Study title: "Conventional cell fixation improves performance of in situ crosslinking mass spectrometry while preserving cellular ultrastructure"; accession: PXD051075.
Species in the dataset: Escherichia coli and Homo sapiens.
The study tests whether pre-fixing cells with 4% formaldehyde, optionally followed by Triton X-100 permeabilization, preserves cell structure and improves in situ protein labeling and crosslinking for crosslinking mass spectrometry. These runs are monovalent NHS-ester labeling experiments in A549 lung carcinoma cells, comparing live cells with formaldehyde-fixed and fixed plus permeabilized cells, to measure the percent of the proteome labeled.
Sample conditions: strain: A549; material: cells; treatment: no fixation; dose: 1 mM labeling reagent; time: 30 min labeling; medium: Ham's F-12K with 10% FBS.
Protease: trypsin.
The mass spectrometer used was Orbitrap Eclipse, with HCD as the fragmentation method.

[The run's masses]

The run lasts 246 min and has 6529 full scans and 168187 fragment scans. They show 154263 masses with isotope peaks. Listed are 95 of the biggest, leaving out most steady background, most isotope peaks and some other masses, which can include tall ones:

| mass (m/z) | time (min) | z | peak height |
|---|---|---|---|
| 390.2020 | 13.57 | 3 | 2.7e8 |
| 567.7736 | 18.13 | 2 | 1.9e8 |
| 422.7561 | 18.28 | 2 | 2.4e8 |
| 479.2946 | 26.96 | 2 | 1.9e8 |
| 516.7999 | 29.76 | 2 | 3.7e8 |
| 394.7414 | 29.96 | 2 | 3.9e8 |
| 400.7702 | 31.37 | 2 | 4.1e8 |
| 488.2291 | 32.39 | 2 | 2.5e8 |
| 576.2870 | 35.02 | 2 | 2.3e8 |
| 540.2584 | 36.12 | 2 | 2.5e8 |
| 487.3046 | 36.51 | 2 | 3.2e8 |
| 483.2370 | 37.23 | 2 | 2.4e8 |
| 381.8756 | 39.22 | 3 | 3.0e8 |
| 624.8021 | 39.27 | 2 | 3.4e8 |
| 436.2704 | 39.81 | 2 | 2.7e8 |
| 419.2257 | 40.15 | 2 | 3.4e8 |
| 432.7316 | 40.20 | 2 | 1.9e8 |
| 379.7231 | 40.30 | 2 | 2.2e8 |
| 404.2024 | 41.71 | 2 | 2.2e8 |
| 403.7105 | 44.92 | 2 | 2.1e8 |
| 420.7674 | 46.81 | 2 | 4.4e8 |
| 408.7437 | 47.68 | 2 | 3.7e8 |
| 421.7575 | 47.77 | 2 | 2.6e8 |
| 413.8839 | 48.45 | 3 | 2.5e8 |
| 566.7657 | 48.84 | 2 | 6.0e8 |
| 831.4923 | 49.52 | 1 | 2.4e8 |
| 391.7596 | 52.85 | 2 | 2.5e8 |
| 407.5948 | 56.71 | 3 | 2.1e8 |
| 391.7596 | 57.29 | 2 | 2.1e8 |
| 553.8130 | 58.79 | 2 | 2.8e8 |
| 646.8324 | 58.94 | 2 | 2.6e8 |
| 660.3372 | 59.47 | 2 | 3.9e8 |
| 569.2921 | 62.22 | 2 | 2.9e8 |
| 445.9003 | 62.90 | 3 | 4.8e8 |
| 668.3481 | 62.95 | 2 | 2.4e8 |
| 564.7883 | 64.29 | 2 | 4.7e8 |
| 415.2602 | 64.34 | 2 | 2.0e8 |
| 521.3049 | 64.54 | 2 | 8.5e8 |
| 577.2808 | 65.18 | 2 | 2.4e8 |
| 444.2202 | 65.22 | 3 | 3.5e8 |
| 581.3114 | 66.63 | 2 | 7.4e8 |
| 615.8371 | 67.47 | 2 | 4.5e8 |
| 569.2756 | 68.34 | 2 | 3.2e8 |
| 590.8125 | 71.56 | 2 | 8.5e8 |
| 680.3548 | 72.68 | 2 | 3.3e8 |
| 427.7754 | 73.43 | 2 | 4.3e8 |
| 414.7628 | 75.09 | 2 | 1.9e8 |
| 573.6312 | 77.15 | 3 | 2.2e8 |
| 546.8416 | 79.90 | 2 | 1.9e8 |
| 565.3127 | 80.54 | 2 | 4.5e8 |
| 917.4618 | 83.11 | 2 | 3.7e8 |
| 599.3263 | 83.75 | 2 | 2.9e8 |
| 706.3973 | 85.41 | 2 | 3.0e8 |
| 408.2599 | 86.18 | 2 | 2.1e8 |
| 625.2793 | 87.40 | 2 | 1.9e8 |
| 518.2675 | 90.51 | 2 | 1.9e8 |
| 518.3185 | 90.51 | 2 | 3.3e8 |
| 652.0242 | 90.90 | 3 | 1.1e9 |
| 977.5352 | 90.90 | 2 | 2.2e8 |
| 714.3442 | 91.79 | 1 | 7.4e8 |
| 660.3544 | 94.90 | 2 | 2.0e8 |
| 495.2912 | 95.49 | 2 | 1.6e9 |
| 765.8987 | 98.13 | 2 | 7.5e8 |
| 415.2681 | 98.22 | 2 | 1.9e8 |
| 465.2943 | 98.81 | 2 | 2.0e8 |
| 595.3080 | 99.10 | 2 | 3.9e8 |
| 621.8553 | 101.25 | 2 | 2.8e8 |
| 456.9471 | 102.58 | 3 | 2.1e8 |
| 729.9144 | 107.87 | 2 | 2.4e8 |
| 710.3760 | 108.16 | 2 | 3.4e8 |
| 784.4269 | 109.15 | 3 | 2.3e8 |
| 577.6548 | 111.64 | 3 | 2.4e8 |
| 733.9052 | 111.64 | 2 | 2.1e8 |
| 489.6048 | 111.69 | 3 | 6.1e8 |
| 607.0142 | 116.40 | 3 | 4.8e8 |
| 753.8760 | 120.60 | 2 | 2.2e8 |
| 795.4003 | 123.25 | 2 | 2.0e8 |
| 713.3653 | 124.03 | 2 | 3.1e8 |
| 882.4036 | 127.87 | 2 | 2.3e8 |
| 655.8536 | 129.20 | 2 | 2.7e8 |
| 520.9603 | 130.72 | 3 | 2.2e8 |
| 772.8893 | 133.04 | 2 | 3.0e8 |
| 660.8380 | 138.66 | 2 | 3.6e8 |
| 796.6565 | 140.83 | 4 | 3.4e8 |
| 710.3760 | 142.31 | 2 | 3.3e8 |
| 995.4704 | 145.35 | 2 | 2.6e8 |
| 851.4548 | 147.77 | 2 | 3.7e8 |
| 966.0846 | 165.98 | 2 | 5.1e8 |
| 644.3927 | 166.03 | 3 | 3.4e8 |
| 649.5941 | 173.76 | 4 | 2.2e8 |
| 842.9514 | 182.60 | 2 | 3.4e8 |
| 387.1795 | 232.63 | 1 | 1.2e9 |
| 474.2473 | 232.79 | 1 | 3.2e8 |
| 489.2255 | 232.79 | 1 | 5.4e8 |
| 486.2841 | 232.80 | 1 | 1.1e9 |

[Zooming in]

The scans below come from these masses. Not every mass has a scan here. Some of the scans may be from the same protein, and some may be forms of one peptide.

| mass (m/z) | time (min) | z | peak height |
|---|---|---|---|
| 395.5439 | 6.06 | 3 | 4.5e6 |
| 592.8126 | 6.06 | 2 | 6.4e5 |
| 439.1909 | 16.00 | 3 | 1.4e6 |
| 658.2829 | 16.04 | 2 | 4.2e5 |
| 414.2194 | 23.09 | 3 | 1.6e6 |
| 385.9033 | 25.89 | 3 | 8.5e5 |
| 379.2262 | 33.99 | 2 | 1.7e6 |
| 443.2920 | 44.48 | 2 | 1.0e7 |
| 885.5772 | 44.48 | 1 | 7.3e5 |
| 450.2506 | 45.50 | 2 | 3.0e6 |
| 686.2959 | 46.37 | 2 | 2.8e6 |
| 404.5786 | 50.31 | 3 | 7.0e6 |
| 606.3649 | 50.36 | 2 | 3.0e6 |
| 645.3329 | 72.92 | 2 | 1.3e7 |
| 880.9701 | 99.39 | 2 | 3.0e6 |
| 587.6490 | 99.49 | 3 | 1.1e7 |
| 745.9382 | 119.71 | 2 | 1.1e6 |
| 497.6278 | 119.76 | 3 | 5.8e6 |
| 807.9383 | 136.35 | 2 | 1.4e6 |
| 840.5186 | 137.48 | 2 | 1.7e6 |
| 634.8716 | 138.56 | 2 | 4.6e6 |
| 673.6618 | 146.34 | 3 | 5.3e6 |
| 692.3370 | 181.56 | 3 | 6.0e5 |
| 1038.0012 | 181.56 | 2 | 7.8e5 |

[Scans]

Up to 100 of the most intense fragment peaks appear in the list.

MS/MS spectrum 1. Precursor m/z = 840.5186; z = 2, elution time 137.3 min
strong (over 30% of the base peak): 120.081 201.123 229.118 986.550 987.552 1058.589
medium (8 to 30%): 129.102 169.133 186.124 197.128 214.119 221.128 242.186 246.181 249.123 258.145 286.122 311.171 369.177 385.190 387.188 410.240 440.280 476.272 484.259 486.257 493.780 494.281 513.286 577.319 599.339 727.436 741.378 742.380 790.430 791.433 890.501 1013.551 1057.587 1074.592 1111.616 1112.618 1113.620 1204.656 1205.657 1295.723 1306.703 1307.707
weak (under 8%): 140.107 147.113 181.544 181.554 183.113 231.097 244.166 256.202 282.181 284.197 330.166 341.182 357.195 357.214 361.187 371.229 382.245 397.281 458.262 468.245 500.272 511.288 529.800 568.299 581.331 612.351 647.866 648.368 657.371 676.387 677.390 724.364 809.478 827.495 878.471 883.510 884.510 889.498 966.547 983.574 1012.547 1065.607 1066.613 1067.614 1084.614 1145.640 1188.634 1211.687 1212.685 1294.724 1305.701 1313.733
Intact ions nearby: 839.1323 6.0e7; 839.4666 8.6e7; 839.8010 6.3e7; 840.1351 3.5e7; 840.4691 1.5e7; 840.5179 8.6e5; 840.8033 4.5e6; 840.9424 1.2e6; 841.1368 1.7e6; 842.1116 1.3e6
Labelled peaks: none
Ranked matches: unassigned

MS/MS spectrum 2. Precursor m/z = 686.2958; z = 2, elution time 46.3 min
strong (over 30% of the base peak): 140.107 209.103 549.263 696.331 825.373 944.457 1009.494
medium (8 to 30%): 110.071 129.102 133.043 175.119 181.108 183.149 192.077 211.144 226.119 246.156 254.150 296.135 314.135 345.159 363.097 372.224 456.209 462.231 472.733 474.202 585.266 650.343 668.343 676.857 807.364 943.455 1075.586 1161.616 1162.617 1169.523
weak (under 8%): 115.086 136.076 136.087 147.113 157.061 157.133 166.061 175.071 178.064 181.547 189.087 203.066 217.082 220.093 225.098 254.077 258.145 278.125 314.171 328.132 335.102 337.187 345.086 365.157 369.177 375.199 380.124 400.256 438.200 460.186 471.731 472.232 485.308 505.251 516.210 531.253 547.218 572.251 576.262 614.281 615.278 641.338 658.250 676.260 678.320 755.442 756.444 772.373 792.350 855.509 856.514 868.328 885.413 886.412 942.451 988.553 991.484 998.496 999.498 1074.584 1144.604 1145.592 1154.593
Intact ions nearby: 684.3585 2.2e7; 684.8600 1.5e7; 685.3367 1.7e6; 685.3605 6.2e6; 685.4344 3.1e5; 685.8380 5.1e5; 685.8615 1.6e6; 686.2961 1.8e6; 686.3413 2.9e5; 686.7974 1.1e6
Labelled peaks:
825.373: y7
696.331: y6
549.263: y5
1009.494: y8
246.156: y2
585.266: y9²⁺
133.043: imm. C(cam)
462.231: y4
175.119: y1
807.364: y7-H2O
474.202: internal C[Carbamidomethyl]K[Propionyl]E
1169.523: y9
363.097: b3
576.262: y9-H2O²⁺
676.260: b5
203.066: b2
547.218: b4
375.199: y3
175.071: a2
505.251: y8²⁺
658.250: b5-H2O
335.102: a3
991.484: y8-H2O
345.086: b3-H2O
460.186: internal DC[Carbamidomethyl]K[Propionyl]
531.253: y5-H2O
678.320: y6-H2O
Ranked matches:
- SDC[Carbamidomethyl]K[Propionyl]EFSSEAR [90%]
Source protein: Heat shock protein 75 kDa, mitochondrial (TRAP1, Q12931)

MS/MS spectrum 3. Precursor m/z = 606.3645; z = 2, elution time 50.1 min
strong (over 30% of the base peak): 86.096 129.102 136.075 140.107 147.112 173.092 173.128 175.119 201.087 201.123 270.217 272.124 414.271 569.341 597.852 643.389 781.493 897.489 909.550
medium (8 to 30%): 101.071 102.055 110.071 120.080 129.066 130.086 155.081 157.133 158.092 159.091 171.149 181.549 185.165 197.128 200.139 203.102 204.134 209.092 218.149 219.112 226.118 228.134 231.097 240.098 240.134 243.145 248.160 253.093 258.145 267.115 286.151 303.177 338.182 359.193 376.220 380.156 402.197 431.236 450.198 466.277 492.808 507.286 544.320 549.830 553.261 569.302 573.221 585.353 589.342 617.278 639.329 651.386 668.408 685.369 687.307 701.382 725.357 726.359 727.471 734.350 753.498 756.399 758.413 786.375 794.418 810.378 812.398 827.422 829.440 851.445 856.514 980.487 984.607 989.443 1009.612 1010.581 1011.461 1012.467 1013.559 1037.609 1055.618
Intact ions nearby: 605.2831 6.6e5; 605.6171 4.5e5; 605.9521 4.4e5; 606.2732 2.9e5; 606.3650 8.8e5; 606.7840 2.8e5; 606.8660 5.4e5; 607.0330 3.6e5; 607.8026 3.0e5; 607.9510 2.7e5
Labelled peaks:
175.119: y1
597.852: parent-NH3²⁺
781.493: b6
86.096: imm. L/I
897.489: y7-NH3
909.550: b7
270.217: a2
643.389: y5
569.341: b4
758.413: y6
668.408: b5
1037.609: b8
101.071: imm. Q
157.133: a1
1010.581: y8-NH3
1009.612: a8
158.092: y1-NH3
286.151: y2-NH3
303.177: y2
431.236: y3
753.498: a6
544.320: y4
651.386: b5-NH3
Ranked matches:
- K[Propionyl]LRDVLQQR [85%]
Source protein: Heat shock protein 75 kDa, mitochondrial (TRAP1, Q12931)

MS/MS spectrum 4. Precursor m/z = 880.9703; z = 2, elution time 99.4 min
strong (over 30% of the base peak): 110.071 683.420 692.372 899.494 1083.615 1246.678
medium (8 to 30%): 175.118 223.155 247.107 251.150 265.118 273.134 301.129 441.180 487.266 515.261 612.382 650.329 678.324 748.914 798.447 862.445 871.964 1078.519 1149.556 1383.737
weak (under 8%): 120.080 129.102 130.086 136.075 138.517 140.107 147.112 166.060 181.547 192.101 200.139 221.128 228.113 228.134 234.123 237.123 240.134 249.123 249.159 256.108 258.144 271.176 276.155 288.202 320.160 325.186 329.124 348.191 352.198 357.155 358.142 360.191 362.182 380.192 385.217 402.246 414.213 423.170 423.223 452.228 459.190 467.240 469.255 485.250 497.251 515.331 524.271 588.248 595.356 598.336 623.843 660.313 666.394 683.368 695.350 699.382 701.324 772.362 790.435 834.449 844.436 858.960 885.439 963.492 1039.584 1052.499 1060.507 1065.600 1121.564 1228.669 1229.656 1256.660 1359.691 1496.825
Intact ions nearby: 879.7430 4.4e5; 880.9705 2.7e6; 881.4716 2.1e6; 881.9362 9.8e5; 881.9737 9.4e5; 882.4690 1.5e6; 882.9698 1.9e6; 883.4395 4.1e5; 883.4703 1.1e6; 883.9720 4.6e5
Labelled peaks:
1246.678: y10
683.420: y6
1083.615: y9
692.372: y11²⁺
899.494: y8
110.071: imm. H
515.261: b4
487.266: a4
612.382: y5
1383.737: y11
798.447: y7
1078.519: b8
678.324: b5
175.118: y1
301.129: internal HY
871.964: parent-H2O²⁺
748.914: y12²⁺
251.150: internal LH
862.445: b6
1149.556: b9
650.329: a5
273.134: internal HY-CO
247.107: b2-H2O
223.155: internal LH-CO
265.118: b2
136.075: imm. Y
352.198: internal TLH
414.213: internal LHY
237.123: a2
595.356: y5-NH3
325.186: internal PLN
288.202: y2
683.368: y11-H2O²⁺
360.191: b3-H2O
1496.825: y12
485.250: internal HYK[Propionyl]
348.191: internal YK[Propionyl]
385.217: y3-NH3
666.394: y6-NH3
402.246: y3
623.843: y10²⁺
660.313: b5-H2O
963.492: b7
1228.669: y10-H2O
1060.507: b8-H2O
834.449: a6
497.251: b4-H2O
1229.656: y10-NH3
1065.600: y9-H2O
200.139: internal LN-CO
228.134: internal LN
271.176: y2-NH3
515.331: y4
844.436: b6-H2O
1121.564: a9
790.435: y13-H2O²⁺
598.336: internal LHYK[Propionyl]
1359.691: b11
Ranked matches:
- YTLHYK[Propionyl]TDAPLNIR [90%]
Source protein: Heat shock protein 75 kDa, mitochondrial (TRAP1, Q12931)

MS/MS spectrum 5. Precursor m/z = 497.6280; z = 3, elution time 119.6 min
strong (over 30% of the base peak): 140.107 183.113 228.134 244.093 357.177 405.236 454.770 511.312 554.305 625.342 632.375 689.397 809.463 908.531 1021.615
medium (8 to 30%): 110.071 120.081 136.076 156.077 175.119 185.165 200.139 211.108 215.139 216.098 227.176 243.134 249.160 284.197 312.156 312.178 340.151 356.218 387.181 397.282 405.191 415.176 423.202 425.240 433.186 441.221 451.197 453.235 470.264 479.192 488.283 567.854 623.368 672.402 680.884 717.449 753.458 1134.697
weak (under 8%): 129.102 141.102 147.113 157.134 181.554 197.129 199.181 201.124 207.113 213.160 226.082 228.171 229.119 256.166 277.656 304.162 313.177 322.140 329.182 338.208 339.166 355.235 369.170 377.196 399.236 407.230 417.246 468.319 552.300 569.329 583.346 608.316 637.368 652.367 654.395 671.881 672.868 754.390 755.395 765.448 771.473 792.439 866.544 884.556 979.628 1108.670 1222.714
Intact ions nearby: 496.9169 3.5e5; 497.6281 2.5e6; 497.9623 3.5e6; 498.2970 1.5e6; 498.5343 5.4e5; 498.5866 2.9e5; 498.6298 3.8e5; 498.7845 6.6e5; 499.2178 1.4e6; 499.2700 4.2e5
Labelled peaks:
809.463: y6
625.342: y5
908.531: y7
511.312: y8²⁺
357.177: b3
689.397: y11²⁺
554.305: y4
454.770: y7²⁺
405.236: y6²⁺
228.134: b2
632.375: y10²⁺
1021.615: y8
244.093: internal NE
567.854: y9²⁺
156.077: y1
340.151: b3-NH3
211.108: b2-NH3
441.221: y3
243.134: internal EL
470.264: b4
312.178: y2
623.368: y10-H2O²⁺
215.139: internal EL-CO
680.884: y11-NH3²⁺
453.235: b4-NH3
185.165: internal LV-CO
200.139: a2
356.218: internal ELL
110.071: imm. H
284.197: internal VK[Propionyl]
1134.697: y9
397.282: internal LVK[Propionyl]
216.098: internal NE-CO
227.176: internal LL
866.544: b7
199.181: internal LL-CO
226.082: internal NE-H2O
213.160: internal LV
329.182: a3
338.208: internal ELL-H2O
792.439: y6-NH3
339.166: b3-H2O
608.316: y5-NH3
583.346: b5
256.166: internal K[Propionyl]A
355.235: internal VK[Propionyl]A
228.171: internal K[Propionyl]A-CO
277.656: y4²⁺
468.319: internal LVK[Propionyl]A
313.177: y5²⁺
399.236: internal LER
Ranked matches:
- LNELLVK[Propionyl]ALERH [90%]
Source protein: Heat shock protein 75 kDa, mitochondrial (TRAP1, Q12931)

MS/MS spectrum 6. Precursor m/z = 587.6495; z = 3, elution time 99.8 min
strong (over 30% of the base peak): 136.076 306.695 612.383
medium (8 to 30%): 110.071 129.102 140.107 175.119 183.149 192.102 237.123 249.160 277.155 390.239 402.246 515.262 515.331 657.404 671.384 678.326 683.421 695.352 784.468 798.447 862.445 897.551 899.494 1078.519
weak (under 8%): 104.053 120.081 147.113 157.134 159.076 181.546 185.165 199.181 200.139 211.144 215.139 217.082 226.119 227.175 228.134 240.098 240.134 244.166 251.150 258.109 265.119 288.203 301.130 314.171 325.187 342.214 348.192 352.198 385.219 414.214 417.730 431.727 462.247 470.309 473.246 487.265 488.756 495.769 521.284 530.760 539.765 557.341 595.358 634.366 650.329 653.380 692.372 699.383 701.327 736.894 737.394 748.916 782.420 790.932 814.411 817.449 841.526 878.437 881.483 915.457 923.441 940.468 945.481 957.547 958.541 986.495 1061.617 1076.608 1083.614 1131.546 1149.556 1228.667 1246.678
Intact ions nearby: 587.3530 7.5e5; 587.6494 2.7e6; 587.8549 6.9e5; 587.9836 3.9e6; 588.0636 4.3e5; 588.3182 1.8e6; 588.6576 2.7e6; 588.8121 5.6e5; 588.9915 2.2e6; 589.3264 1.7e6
Same neutral mass as scan 4, in a different charge state and at about the same time. Shared peaks include that scan's y5, y6, y7, y8, y9, y10, y11²⁺ and y12²⁺.
Labelled peaks:
612.383: y5
136.076: imm. Y
306.695: y5²⁺
515.331: y4
683.421: y6
402.246: y3
798.447: y7
175.119: y1
1078.519: b8
237.123: a2
515.262: b4
862.445: b6
678.326: b5
899.494: y8
183.149: internal PL-CO
110.071: imm. H
539.765: b8²⁺
265.119: b2
1149.556: b9
217.082: internal TD
352.198: internal TLH
1246.678: y10
650.329: a5
487.265: a4
530.760: b8-H2O²⁺
251.150: internal LH
325.187: internal PLN
595.358: y5-NH3
692.372: y11²⁺
288.203: y2
385.219: y3-NH3
414.214: internal LHY
431.727: b6²⁺
211.144: internal PL
1083.614: y9
473.246: b7-H2O²⁺
348.192: internal YK[Propionyl]
301.130: internal HY
200.139: internal LN-CO
228.134: internal LN
945.481: b7-H2O
342.214: y6²⁺
1131.546: b9-H2O
881.483: y8-H2O
215.139: internal TL
1228.667: y10-H2O
790.932: y13-NH3²⁺
748.916: y12²⁺
Ranked matches:
- YTLHYK[Propionyl]TDAPLNIR [90%]
Source protein: Heat shock protein 75 kDa, mitochondrial (TRAP1, Q12931)

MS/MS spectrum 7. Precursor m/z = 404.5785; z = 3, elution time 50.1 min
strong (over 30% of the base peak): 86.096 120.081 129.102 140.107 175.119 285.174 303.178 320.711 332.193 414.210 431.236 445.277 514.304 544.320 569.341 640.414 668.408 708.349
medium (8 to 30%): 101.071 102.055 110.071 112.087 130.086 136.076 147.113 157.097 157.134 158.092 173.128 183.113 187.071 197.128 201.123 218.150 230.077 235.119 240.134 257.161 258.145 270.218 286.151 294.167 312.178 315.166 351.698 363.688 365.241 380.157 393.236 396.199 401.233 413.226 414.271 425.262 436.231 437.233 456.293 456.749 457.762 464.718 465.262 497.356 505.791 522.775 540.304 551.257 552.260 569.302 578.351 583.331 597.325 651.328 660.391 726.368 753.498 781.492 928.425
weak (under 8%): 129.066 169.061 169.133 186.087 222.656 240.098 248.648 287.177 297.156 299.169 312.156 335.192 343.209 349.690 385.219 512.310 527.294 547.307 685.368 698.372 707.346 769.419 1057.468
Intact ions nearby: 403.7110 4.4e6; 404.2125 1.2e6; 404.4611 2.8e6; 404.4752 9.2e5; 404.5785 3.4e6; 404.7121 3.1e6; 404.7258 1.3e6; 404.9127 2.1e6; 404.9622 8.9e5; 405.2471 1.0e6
The same neutral mass as scan 3, at another charge and at about the same time. Shared peaks include scan 3's b4, b5, b6, y1, y2, y3 and y4.
Labelled peaks:
431.236: y3
569.341: b4
86.096: imm. L/I
175.119: y1
668.408: b5
640.414: a5
285.174: b4²⁺
544.320: y4
414.210: y3-NH3
303.178: y2
514.304: y8²⁺
270.218: a2
457.762: y7²⁺
158.092: y1-NH3
286.151: y2-NH3
413.226: y3-H2O
101.071: imm. Q
505.791: y8-NH3²⁺
781.492: b6
112.087: imm. R-NH3
753.498: a6
157.134: a1
527.294: y4-NH3
385.219: internal LRD
Ranked matches:
- K[Propionyl]LRDVLQQR [90%]
Source protein: Heat shock protein 75 kDa, mitochondrial (TRAP1, Q12931)

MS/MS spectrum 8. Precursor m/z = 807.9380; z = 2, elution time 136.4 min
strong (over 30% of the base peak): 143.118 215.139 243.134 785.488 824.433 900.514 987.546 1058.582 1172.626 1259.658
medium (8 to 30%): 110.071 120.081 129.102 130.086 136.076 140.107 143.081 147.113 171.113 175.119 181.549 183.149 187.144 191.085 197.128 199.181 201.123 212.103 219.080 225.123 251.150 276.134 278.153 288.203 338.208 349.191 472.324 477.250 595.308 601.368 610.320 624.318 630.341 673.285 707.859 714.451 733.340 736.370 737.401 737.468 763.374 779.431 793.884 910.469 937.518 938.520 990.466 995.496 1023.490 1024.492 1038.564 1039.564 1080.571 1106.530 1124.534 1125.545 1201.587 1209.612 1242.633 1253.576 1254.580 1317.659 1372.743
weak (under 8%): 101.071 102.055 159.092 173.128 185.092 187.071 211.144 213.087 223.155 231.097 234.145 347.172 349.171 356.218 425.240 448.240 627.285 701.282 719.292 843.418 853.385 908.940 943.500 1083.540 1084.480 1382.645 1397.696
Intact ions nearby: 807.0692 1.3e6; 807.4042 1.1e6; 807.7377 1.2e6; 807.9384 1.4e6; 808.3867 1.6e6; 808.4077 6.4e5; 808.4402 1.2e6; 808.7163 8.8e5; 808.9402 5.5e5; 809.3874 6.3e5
Labelled peaks:
1259.658: y11
987.546: y8
243.134: b2
215.139: a2
1058.582: y9
1172.626: y10
785.488: y6
900.514: y7
175.119: y1
1125.545: b11-H2O
601.368: y4
201.123: internal IS
714.451: y5
472.324: y3
225.123: b2-H2O
1372.743: y12
1242.633: y11-NH3
288.203: y2
338.208: b3-H2O
610.320: b6-H2O
425.240: b4-H2O
356.218: b3
187.071: internal DA
173.128: internal IS-CO
102.055: a1
Ranked matches:
- ELISNASDALEK[Propionyl]LR [90%]
Source protein: Heat shock protein 75 kDa, mitochondrial (TRAP1, Q12931)

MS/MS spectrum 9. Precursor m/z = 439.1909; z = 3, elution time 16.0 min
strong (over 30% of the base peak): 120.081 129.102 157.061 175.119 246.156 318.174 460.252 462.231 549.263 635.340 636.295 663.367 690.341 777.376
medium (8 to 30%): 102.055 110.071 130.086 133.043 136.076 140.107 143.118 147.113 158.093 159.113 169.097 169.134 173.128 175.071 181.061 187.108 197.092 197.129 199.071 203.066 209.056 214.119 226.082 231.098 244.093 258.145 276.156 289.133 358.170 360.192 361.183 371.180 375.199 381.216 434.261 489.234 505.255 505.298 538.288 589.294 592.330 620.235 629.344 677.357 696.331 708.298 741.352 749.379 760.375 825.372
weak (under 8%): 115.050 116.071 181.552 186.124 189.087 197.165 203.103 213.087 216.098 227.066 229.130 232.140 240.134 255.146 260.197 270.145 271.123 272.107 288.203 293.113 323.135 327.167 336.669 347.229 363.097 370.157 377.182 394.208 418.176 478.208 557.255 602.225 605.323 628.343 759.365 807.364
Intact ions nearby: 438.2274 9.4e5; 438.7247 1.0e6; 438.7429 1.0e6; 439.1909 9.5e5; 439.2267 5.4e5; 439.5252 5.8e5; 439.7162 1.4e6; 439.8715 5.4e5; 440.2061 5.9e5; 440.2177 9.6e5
Relative to scan 2, this peptide measures about 56.03 Da lighter. The peaks in common include scan 2's b3, y1, y2, y3, y4, y5, y6 and y7. Moved by the same mass, divided by the ion's charge: that scan's b5 to 620.235, y9²⁺ to 557.255.
Labelled peaks:
246.156: y2
175.119: y1
120.081: imm. F
462.231: y4
549.263: y5
825.372: y7
696.331: y6
175.071: a2
375.199: y3
158.093: y1-NH3
102.055: imm. E
358.170: y3-NH3
133.043: imm. C(cam)
203.066: b2
620.235: b5
557.255: y9²⁺
229.130: y2-NH3
418.176: internal C[Carbamidomethyl]KE
807.364: y7-H2O
363.097: b3
602.225: b5-H2O
Ranked matches:
- SDC[Carbamidomethyl]KEFSSEAR [99%]
Source protein: Heat shock protein 75 kDa, mitochondrial (TRAP1, Q12931)
Looks chimeric with: VNASASSLK, 2+, precursor 438.74. Ions: y1 147.113, b2 214.119, y2 260.197, y3 347.229, y4 434.261, y5 505.298, y6 592.330, y7 663.367

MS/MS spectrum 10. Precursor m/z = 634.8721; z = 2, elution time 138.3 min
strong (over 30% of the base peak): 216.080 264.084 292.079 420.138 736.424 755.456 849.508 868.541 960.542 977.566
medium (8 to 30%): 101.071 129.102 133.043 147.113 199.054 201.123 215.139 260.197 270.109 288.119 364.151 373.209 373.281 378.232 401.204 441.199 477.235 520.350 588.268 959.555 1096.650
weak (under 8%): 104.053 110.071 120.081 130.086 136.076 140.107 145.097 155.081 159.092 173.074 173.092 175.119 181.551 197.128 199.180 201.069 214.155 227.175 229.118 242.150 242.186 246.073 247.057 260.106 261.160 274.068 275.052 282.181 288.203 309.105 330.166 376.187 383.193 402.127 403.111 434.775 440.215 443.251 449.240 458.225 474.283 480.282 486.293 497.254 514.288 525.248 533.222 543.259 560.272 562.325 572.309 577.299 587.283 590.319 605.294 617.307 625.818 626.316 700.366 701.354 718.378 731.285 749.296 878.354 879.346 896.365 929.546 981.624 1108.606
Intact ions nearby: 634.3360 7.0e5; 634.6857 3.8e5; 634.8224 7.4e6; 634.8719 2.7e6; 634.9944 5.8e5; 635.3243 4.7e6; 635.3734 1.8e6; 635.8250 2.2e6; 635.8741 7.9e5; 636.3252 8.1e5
Labelled peaks:
755.456: y5
868.541: y6
288.119: b3
401.204: b4
373.209: a4
270.109: b3-H2O
1096.650: y8
378.232: y5²⁺
981.624: y7
330.166: internal TDI
175.119: y1
173.092: b2
155.081: b2-H2O
145.097: a2
159.092: imm. W
434.775: y6²⁺
486.293: a5
474.283: y3
514.288: b5
383.193: b4-H2O
288.203: y2
443.251: internal TDIL
Ranked matches:
- ATDILPK[Propionyl]WLR [90%]
Source protein: Heat shock protein 75 kDa, mitochondrial (TRAP1, Q12931)

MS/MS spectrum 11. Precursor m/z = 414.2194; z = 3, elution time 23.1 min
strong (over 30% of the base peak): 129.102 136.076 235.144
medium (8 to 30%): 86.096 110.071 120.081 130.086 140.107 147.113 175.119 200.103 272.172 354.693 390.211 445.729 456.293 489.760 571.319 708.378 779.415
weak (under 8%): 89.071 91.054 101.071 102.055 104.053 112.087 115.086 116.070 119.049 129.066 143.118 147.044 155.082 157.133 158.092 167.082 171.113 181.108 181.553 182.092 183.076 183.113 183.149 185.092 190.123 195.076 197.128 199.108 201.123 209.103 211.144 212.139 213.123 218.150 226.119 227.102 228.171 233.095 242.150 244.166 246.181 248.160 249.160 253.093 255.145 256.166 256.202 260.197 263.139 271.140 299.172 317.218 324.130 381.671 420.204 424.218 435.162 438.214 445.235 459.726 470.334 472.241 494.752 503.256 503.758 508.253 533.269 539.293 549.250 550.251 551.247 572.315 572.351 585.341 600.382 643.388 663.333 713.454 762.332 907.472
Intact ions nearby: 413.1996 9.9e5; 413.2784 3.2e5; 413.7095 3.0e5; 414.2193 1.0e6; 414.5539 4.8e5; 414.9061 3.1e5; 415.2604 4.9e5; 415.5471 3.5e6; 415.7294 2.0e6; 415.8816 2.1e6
Labelled peaks:
136.076: imm. Y
235.144: a2
779.415: y6
571.319: y4
354.693: y5²⁺
110.071: imm. H
708.378: y5
456.293: y3
489.760: y8²⁺
175.119: y1
200.103: internal AQ
445.729: y7-NH3²⁺
390.211: y6²⁺
272.172: y2
445.235: y7-H2O²⁺
255.145: y2-NH3
539.293: y9²⁺
143.118: internal VA-CO
101.071: imm. Q
209.103: internal AH
253.093: internal HD
158.092: y1-NH3
263.139: b2
907.472: y7
112.087: imm. R-NH3
181.108: internal AH-CO
271.140: internal AQA
299.172: internal VAQ
533.269: b5
171.113: internal VA
508.253: internal AHDK[Propionyl]
324.130: internal AHD
Ranked matches:
- YVAQAHDK[Propionyl]PR [90%]
Source protein: Heat shock protein 75 kDa, mitochondrial (TRAP1, Q12931)

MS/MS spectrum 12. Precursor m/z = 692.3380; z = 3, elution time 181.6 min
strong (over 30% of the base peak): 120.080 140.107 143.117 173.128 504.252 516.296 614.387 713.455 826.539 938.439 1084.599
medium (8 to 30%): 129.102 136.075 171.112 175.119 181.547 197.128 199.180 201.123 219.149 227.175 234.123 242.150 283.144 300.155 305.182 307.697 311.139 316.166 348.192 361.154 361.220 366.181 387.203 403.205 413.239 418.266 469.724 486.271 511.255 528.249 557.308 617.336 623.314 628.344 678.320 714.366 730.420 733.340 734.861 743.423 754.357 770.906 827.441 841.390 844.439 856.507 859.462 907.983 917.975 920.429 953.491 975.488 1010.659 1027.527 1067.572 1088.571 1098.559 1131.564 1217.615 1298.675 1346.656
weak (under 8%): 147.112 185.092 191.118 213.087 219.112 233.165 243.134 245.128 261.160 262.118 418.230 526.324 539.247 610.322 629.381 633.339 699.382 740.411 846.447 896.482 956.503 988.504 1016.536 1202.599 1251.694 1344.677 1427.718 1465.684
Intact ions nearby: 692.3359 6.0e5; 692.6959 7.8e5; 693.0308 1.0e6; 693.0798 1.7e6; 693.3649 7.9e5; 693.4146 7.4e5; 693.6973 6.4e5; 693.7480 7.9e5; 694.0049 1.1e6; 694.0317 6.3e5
Labelled peaks:
938.439: y8
120.080: imm. F
173.128: a2
201.123: b2
528.249: internal PDMK[Propionyl]
348.192: b3
841.390: y7
175.119: y1
733.340: y12²⁺
361.220: y3
623.314: y5
511.255: b4
754.357: y6
920.429: y8-H2O
136.075: imm. Y
469.724: y8²⁺
1465.684: y12
610.322: b5
245.128: y2-NH3
Ranked matches:
- SIFYVPDMK[Propionyl]PSMFDVSR [90%]
Source protein: Heat shock protein 75 kDa, mitochondrial (TRAP1, Q12931)

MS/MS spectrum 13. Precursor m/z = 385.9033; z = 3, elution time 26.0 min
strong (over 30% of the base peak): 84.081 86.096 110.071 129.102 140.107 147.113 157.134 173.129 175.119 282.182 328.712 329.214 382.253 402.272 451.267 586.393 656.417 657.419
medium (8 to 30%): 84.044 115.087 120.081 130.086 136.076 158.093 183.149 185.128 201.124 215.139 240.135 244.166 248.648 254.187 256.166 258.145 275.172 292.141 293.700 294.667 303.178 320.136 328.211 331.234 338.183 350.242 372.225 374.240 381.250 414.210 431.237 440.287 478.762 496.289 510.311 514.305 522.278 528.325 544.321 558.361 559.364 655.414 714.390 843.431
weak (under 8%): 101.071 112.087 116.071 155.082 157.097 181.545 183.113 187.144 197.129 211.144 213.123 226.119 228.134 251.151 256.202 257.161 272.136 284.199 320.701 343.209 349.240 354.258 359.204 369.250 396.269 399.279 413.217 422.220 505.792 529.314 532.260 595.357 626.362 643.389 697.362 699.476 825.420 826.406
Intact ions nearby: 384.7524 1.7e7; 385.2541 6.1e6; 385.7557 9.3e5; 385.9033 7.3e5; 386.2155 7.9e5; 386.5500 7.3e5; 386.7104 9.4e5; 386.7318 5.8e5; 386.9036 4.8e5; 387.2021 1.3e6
Against scan 7, the neutral mass is about 56.03 Da lighter. Shared peaks include scan 7's y1, y2, y3, y4 and y8²⁺. Moved by the same mass, divided by the ion's charge: scan 7's b4²⁺ to 257.161.
Labelled peaks:
86.096: imm. L/I
84.081: imm. K-NH3
175.119: y1
514.305: y8²⁺
248.648: b4-NH3²⁺
431.237: y3
414.210: y3-NH3
158.093: y1-NH3
496.289: b4-NH3
84.044: imm. Q-NH3
303.178: y2
544.321: y4
257.161: b4²⁺
626.362: y5-NH3
505.792: y8-NH3²⁺
101.071: imm. Q
112.087: imm. R-NH3
595.357: b5-NH3
343.209: y8³⁺
643.389: y5
Ranked matches:
- KLRDVLQQR [99%]
Source protein: Heat shock protein 75 kDa, mitochondrial (TRAP1, Q12931)
Looks chimeric with: LSLEGERQPK, 3+, precursor 386.22. Ions: y1 147.113, b2 201.124, y2 244.166, y3 372.225, y4 528.325, y6 714.390, y7 843.431

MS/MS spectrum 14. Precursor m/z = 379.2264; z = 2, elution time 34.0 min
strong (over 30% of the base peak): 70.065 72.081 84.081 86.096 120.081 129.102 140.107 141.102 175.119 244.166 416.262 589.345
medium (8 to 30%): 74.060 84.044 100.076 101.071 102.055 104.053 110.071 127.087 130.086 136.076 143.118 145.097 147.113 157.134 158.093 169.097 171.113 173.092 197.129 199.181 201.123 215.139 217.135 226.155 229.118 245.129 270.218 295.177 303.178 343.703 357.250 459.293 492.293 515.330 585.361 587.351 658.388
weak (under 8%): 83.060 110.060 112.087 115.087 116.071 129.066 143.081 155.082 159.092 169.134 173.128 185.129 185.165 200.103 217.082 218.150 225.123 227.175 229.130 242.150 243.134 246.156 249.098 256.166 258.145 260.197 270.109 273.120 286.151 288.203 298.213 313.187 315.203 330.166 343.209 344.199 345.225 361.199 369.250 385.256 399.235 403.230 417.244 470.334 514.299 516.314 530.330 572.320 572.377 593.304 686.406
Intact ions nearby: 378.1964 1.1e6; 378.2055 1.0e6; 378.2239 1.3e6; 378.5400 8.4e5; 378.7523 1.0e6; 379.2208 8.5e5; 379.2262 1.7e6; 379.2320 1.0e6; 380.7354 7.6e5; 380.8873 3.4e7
Compared with scan 10, the neutral mass is about 511.29 Da lighter. Shared peaks include that scan's b2. Moved by the same mass: that scan's y5 to 244.166 (y2 here), y6 to 357.250 (y3 here), y7 to 470.334 (y4 here), y8 to 585.361 (y5 here).
Labelled peaks:
86.096: imm. L/I
244.166: y2
84.081: imm. K-NH3
70.065: imm. P
129.102: y1-H2O
147.113: y1
145.097: a2
130.086: y1-NH3
226.155: y2-H2O
585.361: y5
357.250: y3
173.092: b2
74.060: imm. T
155.082: b2-H2O
330.166: internal TDI
686.406: y6
470.334: y4
270.109: b3-H2O
Ranked matches:
- ATDILPK [99%]
Source protein: Heat shock protein 75 kDa, mitochondrial (TRAP1, Q12931)
Looks chimeric with: AIIALQK, 2+, precursor 378.75. Ions: b2 185.129, b3 298.213, b4 369.250, y4 459.293, y5 572.377

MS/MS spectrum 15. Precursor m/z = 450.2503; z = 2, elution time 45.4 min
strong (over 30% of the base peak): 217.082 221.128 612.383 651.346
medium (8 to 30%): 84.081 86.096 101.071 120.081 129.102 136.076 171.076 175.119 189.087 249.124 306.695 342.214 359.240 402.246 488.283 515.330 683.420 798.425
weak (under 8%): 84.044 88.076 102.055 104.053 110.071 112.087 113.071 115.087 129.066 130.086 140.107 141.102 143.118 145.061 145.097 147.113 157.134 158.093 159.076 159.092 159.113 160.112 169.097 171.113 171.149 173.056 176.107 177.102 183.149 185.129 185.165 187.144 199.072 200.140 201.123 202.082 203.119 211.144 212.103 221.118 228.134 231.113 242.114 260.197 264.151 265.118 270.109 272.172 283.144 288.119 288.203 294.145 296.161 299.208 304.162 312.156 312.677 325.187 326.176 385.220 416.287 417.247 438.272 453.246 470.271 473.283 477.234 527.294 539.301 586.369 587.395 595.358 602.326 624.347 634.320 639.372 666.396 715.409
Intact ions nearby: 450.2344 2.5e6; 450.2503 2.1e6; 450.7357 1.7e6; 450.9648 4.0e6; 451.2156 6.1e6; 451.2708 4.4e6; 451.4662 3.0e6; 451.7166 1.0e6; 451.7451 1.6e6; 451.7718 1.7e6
Relative to scan 4, this peptide measures about 861.44 Da lighter. Shared peaks include scan 4's y1, y2, y3, y4, y5 and y6. Shifted by that mass: scan 4's b8 to 217.082 (b2 here), b9 to 288.119 (b3 here).
Labelled peaks:
612.383: y5
217.082: b2
683.420: y6
306.695: y5²⁺
175.119: y1
86.096: imm. L/I
515.330: y4
189.087: a2
342.214: y6²⁺
402.246: y3
325.187: internal PLN
288.119: b3
288.203: y2
595.358: y5-NH3
270.109: b3-H2O
385.220: y3-NH3
158.093: y1-NH3
199.072: b2-H2O
112.087: imm. R-NH3
666.396: y6-NH3
438.272: internal PLNI
Ranked matches:
- TDAPLNIR [99%]
Source protein: Heat shock protein 75 kDa, mitochondrial (TRAP1, Q12931)

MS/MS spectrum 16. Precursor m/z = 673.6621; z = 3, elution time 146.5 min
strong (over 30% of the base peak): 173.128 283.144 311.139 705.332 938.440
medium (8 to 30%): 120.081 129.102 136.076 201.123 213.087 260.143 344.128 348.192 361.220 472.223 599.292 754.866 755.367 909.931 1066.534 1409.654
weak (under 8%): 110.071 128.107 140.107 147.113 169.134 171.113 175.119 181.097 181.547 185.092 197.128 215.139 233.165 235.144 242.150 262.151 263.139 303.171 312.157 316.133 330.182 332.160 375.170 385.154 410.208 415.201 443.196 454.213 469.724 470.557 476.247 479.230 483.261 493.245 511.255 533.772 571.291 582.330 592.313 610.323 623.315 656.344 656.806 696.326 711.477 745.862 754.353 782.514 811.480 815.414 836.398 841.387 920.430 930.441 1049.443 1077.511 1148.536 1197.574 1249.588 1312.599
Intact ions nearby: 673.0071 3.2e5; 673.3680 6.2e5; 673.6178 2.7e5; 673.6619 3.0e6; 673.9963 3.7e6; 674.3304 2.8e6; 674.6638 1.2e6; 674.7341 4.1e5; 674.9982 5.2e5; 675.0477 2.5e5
Relative to scan 12, the neutral mass is about 56.03 Da lighter. Recurring here: scan 12's b5, y1, y3, y5, y6, y7, y8 and y8²⁺. Shifted by that mass, divided by the ion's charge: scan 12's y12 to 1409.654, y12²⁺ to 705.332.
Labelled peaks:
938.440: y8
173.128: a2
705.332: y12²⁺
311.139: internal FY
283.144: internal FY-CO
201.123: b2
1409.654: y12
213.087: internal PD
120.081: imm. F
348.192: b3
344.128: internal PDM
472.223: internal PDMK
909.931: y15²⁺
755.367: y13²⁺ 13C
754.866: y13²⁺
260.143: internal MK
361.220: y3
136.076: imm. Y
599.292: y10²⁺
1066.534: y9
1197.574: y10
836.398: y14²⁺
841.387: y7
235.144: internal YV-CO
1312.599: y11
511.255: b4
533.772: y9²⁺
469.724: y8²⁺
410.208: internal FYV
483.261: a4
175.119: y1
623.315: y5
656.806: y11²⁺
185.092: internal PS
920.430: y8-H2O
754.353: y6
316.133: internal PSM
330.182: b3-H2O
263.139: internal YV
696.326: y12-H2O²⁺
443.196: internal VPDM
493.245: b4-H2O
476.247: y4
312.157: y5²⁺
375.170: internal DMK
197.128: internal VP
262.151: y2
169.134: internal VP-CO
582.330: a5
610.323: b5
592.313: b5-H2O
745.862: y13-H2O²⁺
Ranked matches:
- SIFYVPDMKPSMFDVSR [99%]
Source protein: Heat shock protein 75 kDa, mitochondrial (TRAP1, Q12931)

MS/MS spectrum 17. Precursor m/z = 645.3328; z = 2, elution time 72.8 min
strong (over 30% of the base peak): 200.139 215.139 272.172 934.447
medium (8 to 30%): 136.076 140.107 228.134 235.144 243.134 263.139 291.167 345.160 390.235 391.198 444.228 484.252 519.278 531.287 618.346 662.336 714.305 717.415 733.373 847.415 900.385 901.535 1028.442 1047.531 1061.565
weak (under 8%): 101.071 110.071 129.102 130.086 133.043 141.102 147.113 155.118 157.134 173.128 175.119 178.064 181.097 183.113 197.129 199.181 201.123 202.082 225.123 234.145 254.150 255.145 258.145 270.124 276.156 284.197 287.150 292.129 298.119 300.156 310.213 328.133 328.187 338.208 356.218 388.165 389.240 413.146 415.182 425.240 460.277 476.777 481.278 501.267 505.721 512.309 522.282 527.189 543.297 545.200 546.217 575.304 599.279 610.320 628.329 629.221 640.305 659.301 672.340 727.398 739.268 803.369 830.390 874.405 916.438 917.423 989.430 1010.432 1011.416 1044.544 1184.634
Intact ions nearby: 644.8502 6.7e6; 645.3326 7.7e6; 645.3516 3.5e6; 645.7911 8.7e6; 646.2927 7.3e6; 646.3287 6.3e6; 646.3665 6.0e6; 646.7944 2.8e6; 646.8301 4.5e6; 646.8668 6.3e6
Compared with scan 8, the neutral mass is about 325.21 Da lighter. Recurring here: scan 8's b2 and b3. Moved by the same mass: scan 8's y3 to 147.113 (y1 here), y4 to 276.156 (y2 here), y5 to 389.240 (y3 here), y6 to 460.277 (y4 here), y7 to 575.304 (y5 here).
Labelled peaks:
934.447: y9
215.139: a2
243.134: b2
1047.531: y10
847.415: y8
733.373: y7
662.336: y6
460.277: y4
147.113: y1
225.123: b2-H2O
917.423: y9-NH3
389.240: y3
129.102: y1-H2O
276.156: y2
338.208: b3-H2O
575.304: y5
258.145: y2-H2O
610.320: b6-H2O
628.329: b6
130.086: y1-NH3
356.218: b3
916.438: y9-H2O
300.156: internal DAL
425.240: b4-H2O
830.390: b8
Ranked matches:
- ELISNASDALEK [99%]
Source protein: Heat shock protein 75 kDa, mitochondrial (TRAP1, Q12931)
Looks chimeric with: VYQWDDPDPR, 2+, precursor 645.79. Ions: y1 175.119, b2 263.139, y2 272.172, b3 391.198, y4 484.252, y5 599.279, y6 714.305, y7 900.385, y8 1028.442

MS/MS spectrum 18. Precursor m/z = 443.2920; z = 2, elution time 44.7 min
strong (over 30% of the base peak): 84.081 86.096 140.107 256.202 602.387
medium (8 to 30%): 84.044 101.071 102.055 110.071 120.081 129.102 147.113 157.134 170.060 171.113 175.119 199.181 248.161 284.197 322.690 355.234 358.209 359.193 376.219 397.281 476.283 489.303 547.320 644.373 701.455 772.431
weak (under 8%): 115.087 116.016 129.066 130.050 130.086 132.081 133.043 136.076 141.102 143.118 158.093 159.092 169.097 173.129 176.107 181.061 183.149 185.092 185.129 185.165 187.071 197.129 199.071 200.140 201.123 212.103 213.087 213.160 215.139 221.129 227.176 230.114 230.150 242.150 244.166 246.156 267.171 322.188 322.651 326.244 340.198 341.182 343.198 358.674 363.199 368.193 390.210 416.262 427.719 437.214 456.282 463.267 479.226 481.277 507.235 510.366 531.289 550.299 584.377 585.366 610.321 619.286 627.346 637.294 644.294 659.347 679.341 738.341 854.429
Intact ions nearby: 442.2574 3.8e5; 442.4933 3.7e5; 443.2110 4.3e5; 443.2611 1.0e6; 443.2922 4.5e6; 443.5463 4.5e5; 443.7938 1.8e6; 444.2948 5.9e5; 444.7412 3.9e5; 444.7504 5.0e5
Labelled peaks:
256.202: a2
602.387: y5
84.081: imm. K-NH3
86.096: imm. L/I
129.102: y1-H2O
284.197: b2
248.161: y2
701.455: y6
157.134: a1
359.193: y3-NH3
489.303: y4
358.209: y3-H2O
376.219: y3
397.281: b3
147.113: y1
199.181: internal LI-CO
84.044: imm. Q-NH3
101.071: imm. Q
355.234: internal LIQ
242.150: internal IQ
130.086: y1-NH3
227.176: internal LI
212.103: internal QT-H2O
213.160: internal VL
230.114: internal QT
230.150: y2-H2O
584.377: y5-H2O
456.282: internal LIQT
185.165: internal VL-CO
510.366: b4
343.198: internal IQT
267.171: b2-NH3
326.244: internal VLI
585.366: y5-NH3
Ranked matches:
- K[Propionyl]VLIQTK [90%]
Source protein: Heat shock protein 75 kDa, mitochondrial (TRAP1, Q12931)

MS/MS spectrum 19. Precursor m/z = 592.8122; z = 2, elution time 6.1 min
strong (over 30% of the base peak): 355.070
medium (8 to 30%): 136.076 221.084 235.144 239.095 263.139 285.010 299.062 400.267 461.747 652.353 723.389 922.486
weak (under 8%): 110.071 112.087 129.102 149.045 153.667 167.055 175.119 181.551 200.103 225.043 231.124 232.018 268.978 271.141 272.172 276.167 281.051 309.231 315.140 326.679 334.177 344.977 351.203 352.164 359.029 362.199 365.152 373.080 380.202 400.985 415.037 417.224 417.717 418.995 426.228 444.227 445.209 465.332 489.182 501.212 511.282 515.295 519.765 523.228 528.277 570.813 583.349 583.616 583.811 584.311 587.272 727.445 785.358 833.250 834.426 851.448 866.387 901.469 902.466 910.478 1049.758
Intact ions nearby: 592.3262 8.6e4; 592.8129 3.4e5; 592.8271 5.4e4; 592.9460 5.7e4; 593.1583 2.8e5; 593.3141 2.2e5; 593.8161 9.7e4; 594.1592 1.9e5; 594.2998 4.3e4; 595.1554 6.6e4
Against scan 11, this peptide measures about 56.03 Da lighter. Recurring here: that scan's b2, y1 and y2. Shifted by that mass, divided by the ion's charge: scan 11's y3 to 400.267, y4 to 515.295, y5 to 652.353, y5²⁺ to 326.679, y6 to 723.389.
Labelled peaks:
922.486: y8
461.747: y8²⁺
235.144: a2
400.267: y3
263.139: b2
723.389: y6
652.353: y5
136.076: imm. Y
851.448: y7
175.119: y1
511.282: y9²⁺
272.172: y2
334.177: b3
515.295: y4
785.358: b7
200.103: internal AQ
583.811: parent-H2O²⁺
444.227: b4-H2O
426.228: y7²⁺
110.071: imm. H
417.717: y7-NH3²⁺
326.679: y5²⁺
362.199: y6²⁺
271.141: internal AQA
417.224: y7-H2O²⁺
834.426: y7-NH3
445.209: b4-NH3
112.087: imm. R-NH3
Ranked matches:
- YVAQAHDKPR [99%]
Source protein: Heat shock protein 75 kDa, mitochondrial (TRAP1, Q12931)

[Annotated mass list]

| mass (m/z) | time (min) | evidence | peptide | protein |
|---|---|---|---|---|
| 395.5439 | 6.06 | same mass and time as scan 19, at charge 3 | YVAQAHDKPR | TRAP1 |
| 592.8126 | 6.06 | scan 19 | YVAQAHDKPR | TRAP1 |
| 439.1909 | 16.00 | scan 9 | SDC[Carbamidomethyl]KEFSSEAR | TRAP1 |
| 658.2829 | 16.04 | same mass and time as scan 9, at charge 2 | SDC[Carbamidomethyl]KEFSSEAR | TRAP1 |
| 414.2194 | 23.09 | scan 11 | YVAQAHDK[Propionyl]PR | TRAP1 |
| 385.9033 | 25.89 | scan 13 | KLRDVLQQR | TRAP1 |
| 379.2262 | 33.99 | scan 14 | ATDILPK | TRAP1 |
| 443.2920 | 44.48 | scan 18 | K[Propionyl]VLIQTK | TRAP1 |
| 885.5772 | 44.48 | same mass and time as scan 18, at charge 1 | K[Propionyl]VLIQTK | TRAP1 |
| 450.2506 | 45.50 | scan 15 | TDAPLNIR | TRAP1 |
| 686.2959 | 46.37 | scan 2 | SDC[Carbamidomethyl]K[Propionyl]EFSSEAR | TRAP1 |
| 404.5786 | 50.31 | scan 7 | K[Propionyl]LRDVLQQR | TRAP1 |
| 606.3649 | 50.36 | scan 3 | K[Propionyl]LRDVLQQR | TRAP1 |
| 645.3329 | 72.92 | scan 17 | ELISNASDALEK | TRAP1 |
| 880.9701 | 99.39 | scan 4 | YTLHYK[Propionyl]TDAPLNIR | TRAP1 |
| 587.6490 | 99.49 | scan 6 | YTLHYK[Propionyl]TDAPLNIR | TRAP1 |
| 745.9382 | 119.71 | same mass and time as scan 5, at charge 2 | LNELLVK[Propionyl]ALERH | TRAP1 |
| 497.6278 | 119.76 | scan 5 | LNELLVK[Propionyl]ALERH | TRAP1 |
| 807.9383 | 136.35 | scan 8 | ELISNASDALEK[Propionyl]LR | TRAP1 |
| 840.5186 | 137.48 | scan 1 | unlabelled | - |
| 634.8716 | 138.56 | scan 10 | ATDILPK[Propionyl]WLR | TRAP1 |
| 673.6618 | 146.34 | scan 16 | SIFYVPDMKPSMFDVSR | TRAP1 |
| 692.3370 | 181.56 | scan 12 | SIFYVPDMK[Propionyl]PSMFDVSR | TRAP1 |
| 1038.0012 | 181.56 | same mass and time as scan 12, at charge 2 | SIFYVPDMK[Propionyl]PSMFDVSR | TRAP1 |

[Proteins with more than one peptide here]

- Scans 2, 3, 4, 5, 6, 7, 8, 9, 10, 11, 12, 13, 14, 15, 16, 17, 18 and 19: 12 peptides of Heat shock protein 75 kDa, mitochondrial (TRAP1, Q12931). These scans cover residues 115-128, 259-269, 317-357, 369-385, 413-421 and 693-704 of its 704 residues.